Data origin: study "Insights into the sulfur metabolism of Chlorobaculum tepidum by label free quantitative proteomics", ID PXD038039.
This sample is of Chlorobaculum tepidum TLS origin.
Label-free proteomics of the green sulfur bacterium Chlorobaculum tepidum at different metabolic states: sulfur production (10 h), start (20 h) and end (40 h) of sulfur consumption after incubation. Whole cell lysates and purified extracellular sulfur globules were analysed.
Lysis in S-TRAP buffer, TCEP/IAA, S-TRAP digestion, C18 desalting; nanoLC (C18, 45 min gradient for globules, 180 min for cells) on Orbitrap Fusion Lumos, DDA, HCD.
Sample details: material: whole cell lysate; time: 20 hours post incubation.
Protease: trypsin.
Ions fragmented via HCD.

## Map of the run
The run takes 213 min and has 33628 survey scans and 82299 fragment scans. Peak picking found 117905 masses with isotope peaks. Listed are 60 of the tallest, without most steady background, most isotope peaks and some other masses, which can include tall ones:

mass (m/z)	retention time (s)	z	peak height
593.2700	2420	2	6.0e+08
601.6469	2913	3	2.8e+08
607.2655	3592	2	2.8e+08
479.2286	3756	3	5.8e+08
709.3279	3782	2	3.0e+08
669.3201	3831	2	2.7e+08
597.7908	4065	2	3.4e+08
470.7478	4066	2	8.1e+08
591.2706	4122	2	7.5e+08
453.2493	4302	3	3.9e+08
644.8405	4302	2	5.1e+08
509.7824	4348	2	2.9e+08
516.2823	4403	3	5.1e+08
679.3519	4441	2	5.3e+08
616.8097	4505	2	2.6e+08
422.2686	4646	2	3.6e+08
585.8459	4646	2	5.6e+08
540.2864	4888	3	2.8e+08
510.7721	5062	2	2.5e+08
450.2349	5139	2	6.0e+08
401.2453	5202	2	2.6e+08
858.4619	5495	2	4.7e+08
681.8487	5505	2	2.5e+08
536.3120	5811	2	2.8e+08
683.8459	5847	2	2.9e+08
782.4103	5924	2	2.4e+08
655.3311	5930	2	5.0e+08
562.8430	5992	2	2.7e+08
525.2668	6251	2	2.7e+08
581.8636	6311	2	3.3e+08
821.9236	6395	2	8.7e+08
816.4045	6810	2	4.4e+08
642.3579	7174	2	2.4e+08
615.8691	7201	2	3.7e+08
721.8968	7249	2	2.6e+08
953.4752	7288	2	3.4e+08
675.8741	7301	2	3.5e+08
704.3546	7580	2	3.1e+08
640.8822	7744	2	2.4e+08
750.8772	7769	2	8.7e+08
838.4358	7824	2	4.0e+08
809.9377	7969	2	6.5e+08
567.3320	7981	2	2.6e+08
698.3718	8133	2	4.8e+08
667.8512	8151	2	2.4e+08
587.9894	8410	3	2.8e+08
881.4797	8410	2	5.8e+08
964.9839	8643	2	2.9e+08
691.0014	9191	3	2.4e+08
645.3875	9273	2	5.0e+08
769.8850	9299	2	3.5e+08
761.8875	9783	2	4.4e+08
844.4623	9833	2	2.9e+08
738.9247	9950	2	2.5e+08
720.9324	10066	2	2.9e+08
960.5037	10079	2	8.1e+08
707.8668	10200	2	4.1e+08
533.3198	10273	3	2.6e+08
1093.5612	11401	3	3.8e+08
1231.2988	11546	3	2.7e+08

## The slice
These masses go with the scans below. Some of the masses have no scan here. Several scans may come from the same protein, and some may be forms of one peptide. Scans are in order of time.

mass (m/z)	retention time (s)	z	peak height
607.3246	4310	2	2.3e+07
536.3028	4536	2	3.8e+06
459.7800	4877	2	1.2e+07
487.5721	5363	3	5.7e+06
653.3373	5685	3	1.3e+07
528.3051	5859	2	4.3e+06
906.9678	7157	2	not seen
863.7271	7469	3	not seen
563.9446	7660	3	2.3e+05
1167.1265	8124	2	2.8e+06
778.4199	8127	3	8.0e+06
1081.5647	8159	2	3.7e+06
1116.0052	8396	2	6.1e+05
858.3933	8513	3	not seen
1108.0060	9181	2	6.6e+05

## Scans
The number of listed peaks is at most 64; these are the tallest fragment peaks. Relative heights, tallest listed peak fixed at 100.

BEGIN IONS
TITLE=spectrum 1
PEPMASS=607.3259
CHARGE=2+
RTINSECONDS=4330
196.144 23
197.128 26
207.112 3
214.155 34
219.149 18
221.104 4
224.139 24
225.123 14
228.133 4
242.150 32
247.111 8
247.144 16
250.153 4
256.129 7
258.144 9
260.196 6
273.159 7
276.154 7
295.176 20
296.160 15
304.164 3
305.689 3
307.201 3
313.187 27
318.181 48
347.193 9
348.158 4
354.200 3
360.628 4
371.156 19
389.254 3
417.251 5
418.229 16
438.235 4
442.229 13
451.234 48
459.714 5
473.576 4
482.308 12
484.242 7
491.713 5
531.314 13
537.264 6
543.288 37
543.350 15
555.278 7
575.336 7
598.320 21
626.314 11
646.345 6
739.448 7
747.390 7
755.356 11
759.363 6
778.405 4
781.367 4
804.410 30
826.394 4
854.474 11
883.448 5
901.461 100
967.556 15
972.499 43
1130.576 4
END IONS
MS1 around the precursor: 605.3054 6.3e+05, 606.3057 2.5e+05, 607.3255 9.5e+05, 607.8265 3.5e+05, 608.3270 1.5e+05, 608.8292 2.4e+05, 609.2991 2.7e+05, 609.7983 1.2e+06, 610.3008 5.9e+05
What each peak is: a2 214.16 | b2-H2O 224.14 | b2-NH3 225.12 | b2 242.15 | PGT internal 256.13 | y2-H2O 258.14 | y2 276.15 | b3-H2O 295.18 | b3-NH3 296.16 | b3 313.19 | y3 347.19 | PGTD internal 371.16 | y4 418.23 | y9-H2O^2+ 442.23 | y9^2+ 451.23 | PGTDL internal 484.24 | y5 531.31 | PGTDLA internal 555.28 | parent-H2O^2+ 598.32 | y6 646.35 | y7 747.39 | b8-H2O 778.41 | y8 804.41 | y9-H2O 883.45 | y9 901.46 | y10 972.50
Candidates, best first:
  QLAPGTDLAAEK | 99%
From: Peptidyl-prolyl cis-trans isomerase, PpiC-type (CT0203, Q8KFW7)

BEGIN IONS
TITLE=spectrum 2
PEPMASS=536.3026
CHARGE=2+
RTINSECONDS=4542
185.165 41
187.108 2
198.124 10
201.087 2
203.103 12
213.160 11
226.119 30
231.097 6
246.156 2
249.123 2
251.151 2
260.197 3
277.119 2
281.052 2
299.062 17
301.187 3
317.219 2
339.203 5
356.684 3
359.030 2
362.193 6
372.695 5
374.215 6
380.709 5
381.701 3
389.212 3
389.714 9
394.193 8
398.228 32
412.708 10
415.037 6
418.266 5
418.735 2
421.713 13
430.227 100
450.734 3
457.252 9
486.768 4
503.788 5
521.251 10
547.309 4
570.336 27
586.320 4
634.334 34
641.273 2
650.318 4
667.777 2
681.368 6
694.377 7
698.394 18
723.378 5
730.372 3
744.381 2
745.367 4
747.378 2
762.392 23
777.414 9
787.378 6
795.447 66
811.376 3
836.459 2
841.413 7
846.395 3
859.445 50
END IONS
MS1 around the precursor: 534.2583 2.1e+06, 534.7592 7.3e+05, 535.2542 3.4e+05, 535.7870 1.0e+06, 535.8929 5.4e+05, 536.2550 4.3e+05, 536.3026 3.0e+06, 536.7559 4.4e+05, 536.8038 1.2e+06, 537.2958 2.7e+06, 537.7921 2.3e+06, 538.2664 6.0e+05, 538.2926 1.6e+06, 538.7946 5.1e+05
What each peak is: a2 185.17 | PQ-CO internal 198.12 | b2 213.16 | PQ internal 226.12 | y2 246.16 | LPQ internal 339.20 | y3 374.22 | y6^2+ 381.70 | y7-CH4SO^2+ 398.23 | y7-NH3^2+ 421.71 | y7^2+ 430.23 | y4-CH4SO 457.25 | y8^2+ 486.77 | y4 521.25 | y5-CH4SO 570.34 | y5 634.33 | b6-NH3 681.37 | b6 698.39 | y6-NH3 745.37 | y6 762.39 | y7-CH4SO 795.45 | y7 859.45
Candidates, best first:
  VLPQLM[Oxidation]QAR | 99%
From: Peptidyl-prolyl cis-trans isomerase, PpiC-type (CT0203, Q8KFW7)

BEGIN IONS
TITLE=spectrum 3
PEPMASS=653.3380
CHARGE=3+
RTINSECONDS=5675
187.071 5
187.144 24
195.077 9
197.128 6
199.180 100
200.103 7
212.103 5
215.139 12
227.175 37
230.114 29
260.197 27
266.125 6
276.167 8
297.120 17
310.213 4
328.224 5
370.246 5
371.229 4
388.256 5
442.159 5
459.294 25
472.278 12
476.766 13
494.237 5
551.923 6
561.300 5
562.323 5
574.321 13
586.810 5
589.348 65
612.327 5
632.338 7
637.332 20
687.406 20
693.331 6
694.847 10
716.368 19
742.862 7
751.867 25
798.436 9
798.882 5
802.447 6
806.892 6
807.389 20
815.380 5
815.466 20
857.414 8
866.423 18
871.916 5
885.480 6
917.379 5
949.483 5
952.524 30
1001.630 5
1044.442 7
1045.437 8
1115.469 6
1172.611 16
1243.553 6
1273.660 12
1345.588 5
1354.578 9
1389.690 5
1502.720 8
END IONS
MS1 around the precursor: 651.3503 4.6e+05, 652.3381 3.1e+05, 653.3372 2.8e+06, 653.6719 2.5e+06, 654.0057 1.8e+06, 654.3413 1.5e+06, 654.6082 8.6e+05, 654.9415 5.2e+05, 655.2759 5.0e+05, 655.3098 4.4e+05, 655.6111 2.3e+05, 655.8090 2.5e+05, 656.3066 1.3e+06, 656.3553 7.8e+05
What each peak is: DA internal 187.07 | LT-CO internal 187.14 | LT-H2O internal 197.13 | a2 199.18 | AQ internal 200.10 | TQ-H2O internal 212.10 | LT internal 215.14 | b2 227.18 | TQ internal 230.11 | y2 260.20 | HQ internal 266.13 | b3-H2O 310.21 | b3 328.22 | y3-H2O 370.25 | y3-NH3 371.23 | y3 388.26 | y4 459.29 | y8^2+ 476.77 | HQLD internal 494.24 | y5 574.32 | y10^2+ 586.81 | y11^2+ 637.33 | y6 687.41 | y12^2+ 694.85 | y13-H2O^2+ 742.86 | y13^2+ 751.87 | y7-NH3 798.44 | y14-H2O^2+ 806.89 | y14-NH3^2+ 807.39 | y7 815.47 | y15-H2O^2+ 857.41 | y15^2+ 866.42 | y8 952.52 | y10 1172.61 | y11 1273.66 | y13 1502.72
Candidates, best first:
  LLTQNDTGYHQLDAQLK | 99%
From: Peptidyl-prolyl cis-trans isomerase, PpiC-type (CT0203, Q8KFW7)

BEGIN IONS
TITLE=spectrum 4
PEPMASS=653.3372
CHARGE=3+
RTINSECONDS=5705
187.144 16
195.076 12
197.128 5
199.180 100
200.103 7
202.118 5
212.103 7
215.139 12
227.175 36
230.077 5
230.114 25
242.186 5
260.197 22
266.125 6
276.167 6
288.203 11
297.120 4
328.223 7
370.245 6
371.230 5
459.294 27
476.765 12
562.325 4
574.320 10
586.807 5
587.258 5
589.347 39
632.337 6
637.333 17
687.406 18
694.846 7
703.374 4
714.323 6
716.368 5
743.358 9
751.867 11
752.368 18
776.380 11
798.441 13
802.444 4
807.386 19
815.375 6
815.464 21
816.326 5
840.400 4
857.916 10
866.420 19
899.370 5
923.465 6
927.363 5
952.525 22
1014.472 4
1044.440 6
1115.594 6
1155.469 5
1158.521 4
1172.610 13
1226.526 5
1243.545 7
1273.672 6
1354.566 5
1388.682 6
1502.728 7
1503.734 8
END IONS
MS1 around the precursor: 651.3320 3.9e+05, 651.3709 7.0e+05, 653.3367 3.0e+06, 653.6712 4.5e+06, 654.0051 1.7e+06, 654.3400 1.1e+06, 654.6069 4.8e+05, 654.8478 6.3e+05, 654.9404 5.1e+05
The same precursor as scan 3. Recurring here: that scan's y8^2+, y10, y10^2+, y11^2+, y12^2+, y13, y13^2+ and y15^2+.
What each peak is: LT-CO internal 187.14 | LT-H2O internal 197.13 | a2 199.18 | AQ internal 200.10 | TQ-CO internal 202.12 | TQ-H2O internal 212.10 | LT internal 215.14 | b2 227.18 | ND internal 230.08 | TQ internal 230.11 | y2-H2O 242.19 | y2 260.20 | HQ internal 266.13 | b3 328.22 | y3-H2O 370.25 | y3-NH3 371.23 | y4 459.29 | y8^2+ 476.77 | y5 574.32 | y10^2+ 586.81 | y11^2+ 637.33 | y6 687.41 | y12^2+ 694.85 | y13-NH3^2+ 743.36 | y13^2+ 751.87 | y13^2+ 13C 752.37 | y7-NH3 798.44 | y14-NH3^2+ 807.39 | y7 815.46 | y15^2+ 866.42 | y8 952.53 | y9 1115.59 | y10 1172.61 | y12 1388.68 | y13 1502.73 | y13 13C 1503.73
Candidates, best first:
  LLTQNDTGYHQLDAQLK | 99%
From: Peptidyl-prolyl cis-trans isomerase, PpiC-type (CT0203, Q8KFW7)

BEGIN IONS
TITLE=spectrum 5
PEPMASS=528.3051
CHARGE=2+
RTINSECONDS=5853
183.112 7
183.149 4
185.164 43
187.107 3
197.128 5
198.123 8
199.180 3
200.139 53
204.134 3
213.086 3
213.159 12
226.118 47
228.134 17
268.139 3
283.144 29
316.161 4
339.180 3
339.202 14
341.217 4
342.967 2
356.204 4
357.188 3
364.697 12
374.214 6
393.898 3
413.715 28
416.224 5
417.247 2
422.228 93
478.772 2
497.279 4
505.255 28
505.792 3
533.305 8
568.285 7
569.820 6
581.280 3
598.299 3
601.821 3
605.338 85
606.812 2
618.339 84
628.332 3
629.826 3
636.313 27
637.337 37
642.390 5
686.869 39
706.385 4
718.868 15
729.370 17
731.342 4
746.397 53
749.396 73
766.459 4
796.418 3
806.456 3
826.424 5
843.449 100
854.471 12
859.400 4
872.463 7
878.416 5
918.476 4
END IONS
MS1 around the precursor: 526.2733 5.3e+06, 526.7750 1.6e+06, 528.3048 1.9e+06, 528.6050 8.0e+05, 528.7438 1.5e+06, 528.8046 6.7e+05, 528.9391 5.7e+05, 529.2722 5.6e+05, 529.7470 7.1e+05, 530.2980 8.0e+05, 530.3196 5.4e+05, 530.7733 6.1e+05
Against scan 2, this peptide measures about 15.99 Da lighter. Recurring here: that scan's b2 and y3. Moved by the same mass, divided by the ion's charge: that scan's y4 to 505.26, y5 to 618.34, y6 to 746.40, y7 to 843.45, y7^2+ to 422.23.
What each peak is: a2 185.16 | PQ-CO internal 198.12 | b2 213.16 | PQ internal 226.12 | LPQ internal 339.20 | y3-H2O 356.20 | y3-NH3 357.19 | y3 374.21 | y7-NH3^2+ 413.72 | y7^2+ 422.23 | y8^2+ 478.77 | y4 505.26 | PQLMQ internal 598.30 | y5 618.34 | y6-NH3 729.37 | y6 746.40 | y7-NH3 826.42 | y7 843.45
Candidates, best first:
  VLPQLMQAR | 99%
From: Peptidyl-prolyl cis-trans isomerase, PpiC-type (CT0203, Q8KFW7)

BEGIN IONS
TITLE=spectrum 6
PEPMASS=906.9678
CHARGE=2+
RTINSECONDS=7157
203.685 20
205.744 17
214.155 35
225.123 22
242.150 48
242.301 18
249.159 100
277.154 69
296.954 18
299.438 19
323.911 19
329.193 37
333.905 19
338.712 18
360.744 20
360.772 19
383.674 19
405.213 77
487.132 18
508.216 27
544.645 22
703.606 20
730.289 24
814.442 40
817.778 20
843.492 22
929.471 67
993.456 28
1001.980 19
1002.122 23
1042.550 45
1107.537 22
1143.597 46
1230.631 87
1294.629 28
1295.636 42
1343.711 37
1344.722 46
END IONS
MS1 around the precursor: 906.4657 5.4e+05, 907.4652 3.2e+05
What each peak is: a2 249.16 | b2 277.15 | y3-CH4SO 329.19 | b3 405.21 | y4 508.22 | y7-CH4SO 814.44 | y8-CH4SO 929.47 | y8 993.46 | y9-CH4SO 1042.55 | y10-CH4SO 1143.60 | y11-CH4SO 1230.63 | y11 1294.63 | y11 13C 1295.64 | y12-CH4SO 1343.71 | y12-CH4SO 13C 1344.72
Candidates, best first:
  YLQLSTIDELKDM[Oxidation]AR picked at isotope +1 | 60%
From: Transketolase, N-terminal subunit (CT0963, Q8KDT1), if the peptide is right

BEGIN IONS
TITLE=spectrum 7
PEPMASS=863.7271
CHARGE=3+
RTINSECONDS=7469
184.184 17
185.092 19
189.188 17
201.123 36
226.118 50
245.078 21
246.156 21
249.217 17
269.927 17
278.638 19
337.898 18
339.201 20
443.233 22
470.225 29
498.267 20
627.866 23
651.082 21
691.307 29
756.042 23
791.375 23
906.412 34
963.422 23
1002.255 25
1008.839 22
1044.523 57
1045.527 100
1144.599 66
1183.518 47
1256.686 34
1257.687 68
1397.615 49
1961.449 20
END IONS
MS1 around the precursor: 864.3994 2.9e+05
What each peak is: y7-CH4SO 691.31 | b7 906.41 | b10 1183.52 | b12 1397.62
Candidates, best first:
  WRDGYIDGYGVDPQLVEGM[Oxidation]AGM[Oxidation]K | 60%
From: Peptidyl-prolyl cis-trans isomerase, PpiC-type (CT0203, Q8KFW7), if the peptide is right

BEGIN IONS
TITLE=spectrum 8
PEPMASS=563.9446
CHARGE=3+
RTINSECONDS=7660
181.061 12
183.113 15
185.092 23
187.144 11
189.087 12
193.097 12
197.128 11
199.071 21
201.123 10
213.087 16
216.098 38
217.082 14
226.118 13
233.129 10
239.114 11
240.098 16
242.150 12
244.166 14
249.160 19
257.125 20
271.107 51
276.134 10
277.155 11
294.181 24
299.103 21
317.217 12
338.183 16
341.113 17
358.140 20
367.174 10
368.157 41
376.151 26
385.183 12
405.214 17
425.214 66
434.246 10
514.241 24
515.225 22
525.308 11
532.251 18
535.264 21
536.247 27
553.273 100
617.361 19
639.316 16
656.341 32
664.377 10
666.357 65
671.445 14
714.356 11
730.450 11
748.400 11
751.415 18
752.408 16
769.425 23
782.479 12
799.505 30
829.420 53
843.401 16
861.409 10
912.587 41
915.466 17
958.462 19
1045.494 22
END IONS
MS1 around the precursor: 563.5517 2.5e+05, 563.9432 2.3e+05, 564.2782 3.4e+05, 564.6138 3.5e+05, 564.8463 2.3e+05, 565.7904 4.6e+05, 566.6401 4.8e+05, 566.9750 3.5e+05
What each peak is: LS-H2O internal 183.11 | SE-CO internal 189.09 | SE-H2O internal 199.07 | LS internal 201.12 | SE internal 217.08 | b2-H2O 239.11 | b2-NH3 240.10 | LQ internal 242.15 | YL-CO internal 249.16 | b2 257.13 | QF internal 276.13 | YL internal 277.16 | y2 338.18 | b3-H2O 367.17 | b3-NH3 368.16 | b3 385.18 | YLQ internal 405.21 | y3 425.21 | b4-H2O 514.24 | b4-NH3 515.23 | b4 532.25 | y4-H2O 535.26 | y4-NH3 536.25 | y4 553.27 | y5 666.36 | b6-H2O 714.36 | y6 829.42 | b7-H2O 843.40 | b7 861.41 | y7 958.46 | y8 1045.49
Candidates, best first:
  QQQFLSEYLQSYR | 99%
From: Peptidyl-prolyl cis-trans isomerase, PpiC-type (CT0203, Q8KFW7)
Likely co-fragmented peptide: SQIQQLLGIK (2+), giving b2 216.10 | y3 317.22 | y6 671.45 | y7 799.51 | y8 912.59

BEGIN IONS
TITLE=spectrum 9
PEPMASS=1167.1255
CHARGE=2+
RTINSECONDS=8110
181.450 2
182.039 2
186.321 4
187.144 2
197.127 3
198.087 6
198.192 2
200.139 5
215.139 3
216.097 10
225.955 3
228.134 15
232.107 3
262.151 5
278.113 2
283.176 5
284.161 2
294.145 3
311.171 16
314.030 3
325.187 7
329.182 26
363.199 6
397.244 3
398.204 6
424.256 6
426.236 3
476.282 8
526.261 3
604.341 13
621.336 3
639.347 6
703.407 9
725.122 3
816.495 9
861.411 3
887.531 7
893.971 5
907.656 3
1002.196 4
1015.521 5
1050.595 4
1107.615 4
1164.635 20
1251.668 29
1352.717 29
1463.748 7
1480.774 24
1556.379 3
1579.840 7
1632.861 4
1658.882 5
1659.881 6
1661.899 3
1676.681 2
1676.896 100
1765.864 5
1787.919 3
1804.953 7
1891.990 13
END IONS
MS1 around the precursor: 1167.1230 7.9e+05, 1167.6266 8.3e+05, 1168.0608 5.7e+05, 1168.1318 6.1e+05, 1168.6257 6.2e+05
What each peak is: TL-CO internal 187.14 | PV internal 197.13 | NT-H2O internal 198.09 | a2 200.14 | TL internal 215.14 | NT internal 216.10 | b2 228.13 | y2 262.15 | GGY internal 278.11 | b3-H2O 311.17 | QPV internal 325.19 | b3 329.18 | y3 363.20 | b4-H2O 424.26 | LSQP internal 426.24 | y4 476.28 | y5 604.34 | b6-H2O 639.35 | y6 703.41 | y7 816.50 | y8 887.53 | y17-H2O^2+ 893.97 | y9 1050.60 | y10 1107.62 | y11 1164.64 | y12 1251.67 | y13 1352.72 | y14-NH3 1463.75 | y14 1480.77 | y15 1579.84 | y16-H2O 1658.88 | y16-NH3 1659.88 | y16 1676.90 | y17-NH3 1787.92 | y17 1804.95 | y18 1891.99
Candidates, best first:
  LNTLSQPVQTSGGYALVQLTSR | 99%
From: Peptidyl-prolyl cis-trans isomerase, PpiC-type (CT0203, Q8KFW7)

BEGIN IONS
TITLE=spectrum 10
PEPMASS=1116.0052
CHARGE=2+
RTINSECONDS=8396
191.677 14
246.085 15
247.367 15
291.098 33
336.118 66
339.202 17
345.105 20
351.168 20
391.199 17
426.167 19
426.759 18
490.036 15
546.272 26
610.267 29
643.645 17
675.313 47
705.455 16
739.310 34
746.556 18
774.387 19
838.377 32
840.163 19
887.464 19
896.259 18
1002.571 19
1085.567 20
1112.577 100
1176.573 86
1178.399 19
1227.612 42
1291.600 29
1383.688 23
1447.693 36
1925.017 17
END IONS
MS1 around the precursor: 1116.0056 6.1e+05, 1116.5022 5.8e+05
What each peak is: b3 336.12 | PQL internal 339.20 | y3 351.17 | y6-CH4SO 546.27 | y6 610.27 | y7-CH4SO 675.31 | y7 739.31 | y8 838.38 | y9-CH4SO 887.46 | y11-CH4SO 1112.58 | y11 1176.57 | y12 1291.60 | y14-CH4SO 1383.69 | y14 1447.69
Candidates, best first:
  DGYIDGYGVDPQLVEGMAGM[Oxidation]K | 85%
From: Peptidyl-prolyl cis-trans isomerase, PpiC-type (CT0203, Q8KFW7)

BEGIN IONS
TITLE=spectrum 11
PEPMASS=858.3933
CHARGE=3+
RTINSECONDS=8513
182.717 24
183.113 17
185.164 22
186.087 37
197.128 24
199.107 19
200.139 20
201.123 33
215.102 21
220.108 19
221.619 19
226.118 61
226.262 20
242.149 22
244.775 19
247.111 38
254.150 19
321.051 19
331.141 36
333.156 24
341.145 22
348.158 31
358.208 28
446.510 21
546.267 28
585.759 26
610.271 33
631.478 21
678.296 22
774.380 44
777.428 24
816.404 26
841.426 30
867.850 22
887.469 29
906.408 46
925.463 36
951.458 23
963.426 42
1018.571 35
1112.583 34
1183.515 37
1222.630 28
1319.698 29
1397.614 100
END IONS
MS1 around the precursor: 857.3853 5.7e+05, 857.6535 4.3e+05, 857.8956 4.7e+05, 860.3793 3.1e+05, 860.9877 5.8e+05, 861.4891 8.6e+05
What each peak is: b5-NH3^2+ 331.14 | DPQ internal 341.15 | y6-CH4SO 546.27 | y6 610.27 | b5 678.30 | y8-CH4SO 774.38 | b7 906.41 | y9 951.46 | b8 963.43 | b10 1183.52 | b12 1397.61
Candidates, best first:
  WRDGYIDGYGVDPQLVEGM[Oxidation]AGMK | 45%
  WRDGYIDGYGVDPQLVEGMAGM[Oxidation]K | 40%
From: Peptidyl-prolyl cis-trans isomerase, PpiC-type (CT0203, Q8KFW7)

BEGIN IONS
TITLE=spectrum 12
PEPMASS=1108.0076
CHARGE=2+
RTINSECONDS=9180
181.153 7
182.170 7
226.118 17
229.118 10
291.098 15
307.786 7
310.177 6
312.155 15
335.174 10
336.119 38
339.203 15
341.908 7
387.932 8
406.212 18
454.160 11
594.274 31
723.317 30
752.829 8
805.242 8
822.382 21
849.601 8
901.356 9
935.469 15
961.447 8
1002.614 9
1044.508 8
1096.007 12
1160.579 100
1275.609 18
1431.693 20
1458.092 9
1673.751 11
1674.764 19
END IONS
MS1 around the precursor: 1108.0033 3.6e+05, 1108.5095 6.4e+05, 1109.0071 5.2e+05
Against scan 10, the neutral mass is about 16.00 Da lighter. Shared peaks include that scan's b3. Shifted by that mass: scan 10's y3 to 335.17, y6 to 594.27, y7 to 723.32, y8 to 822.38, y11 to 1160.58.
What each peak is: PQ internal 226.12 | ID internal 229.12 | VDP internal 312.16 | y3 335.17 | b3 336.12 | PQL internal 339.20 | y4 406.21 | y6 594.27 | y7 723.32 | y8 822.38 | y9 935.47 | y11 1160.58 | y12 1275.61 | y14 1431.69
Candidates, best first:
  DGYIDGYGVDPQLVEGMAGMK | 99%
From: Peptidyl-prolyl cis-trans isomerase, PpiC-type (CT0203, Q8KFW7)

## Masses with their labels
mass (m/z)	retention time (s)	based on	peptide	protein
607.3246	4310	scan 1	QLAPGTDLAAEK	Peptidyl-prolyl cis-trans isomerase, PpiC-type (Q8KFW7)
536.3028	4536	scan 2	VLPQLM[Oxidation]QAR	Peptidyl-prolyl cis-trans isomerase, PpiC-type (Q8KFW7)
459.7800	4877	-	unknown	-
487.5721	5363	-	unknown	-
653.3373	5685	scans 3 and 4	LLTQNDTGYHQLDAQLK	Peptidyl-prolyl cis-trans isomerase, PpiC-type (Q8KFW7)
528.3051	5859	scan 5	VLPQLMQAR	Peptidyl-prolyl cis-trans isomerase, PpiC-type (Q8KFW7)
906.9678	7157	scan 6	YLQLSTIDELKDM[Oxidation]AR picked at isotope +1 (uncertain)	Transketolase, N-terminal subunit (Q8KDT1), if the peptide is right
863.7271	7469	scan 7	WRDGYIDGYGVDPQLVEGM[Oxidation]AGM[Oxidation]K (uncertain)	Peptidyl-prolyl cis-trans isomerase, PpiC-type (Q8KFW7), if the peptide is right
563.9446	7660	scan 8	QQQFLSEYLQSYR	Peptidyl-prolyl cis-trans isomerase, PpiC-type (Q8KFW7)
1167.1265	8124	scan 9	LNTLSQPVQTSGGYALVQLTSR	Peptidyl-prolyl cis-trans isomerase, PpiC-type (Q8KFW7)
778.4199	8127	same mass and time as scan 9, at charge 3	LNTLSQPVQTSGGYALVQLTSR	Peptidyl-prolyl cis-trans isomerase, PpiC-type (Q8KFW7)
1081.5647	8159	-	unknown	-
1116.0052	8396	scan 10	DGYIDGYGVDPQLVEGMAGM[Oxidation]K	Peptidyl-prolyl cis-trans isomerase, PpiC-type (Q8KFW7)
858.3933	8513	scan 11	WRDGYIDGYGVDPQLVEGM[Oxidation]AGMK (site uncertain)	Peptidyl-prolyl cis-trans isomerase, PpiC-type (Q8KFW7)
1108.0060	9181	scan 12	DGYIDGYGVDPQLVEGMAGMK	Peptidyl-prolyl cis-trans isomerase, PpiC-type (Q8KFW7)

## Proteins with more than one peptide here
- Scans 1, 2, 3, 4, 5, 8, 9, 10, 11 and 12: 7 peptides of Peptidyl-prolyl cis-trans isomerase, PpiC-type (CT0203, Q8KFW7). These scans cover residues 544-560, 611-667 and 670-691 of its 700 residues. Scan 7 may belong here too.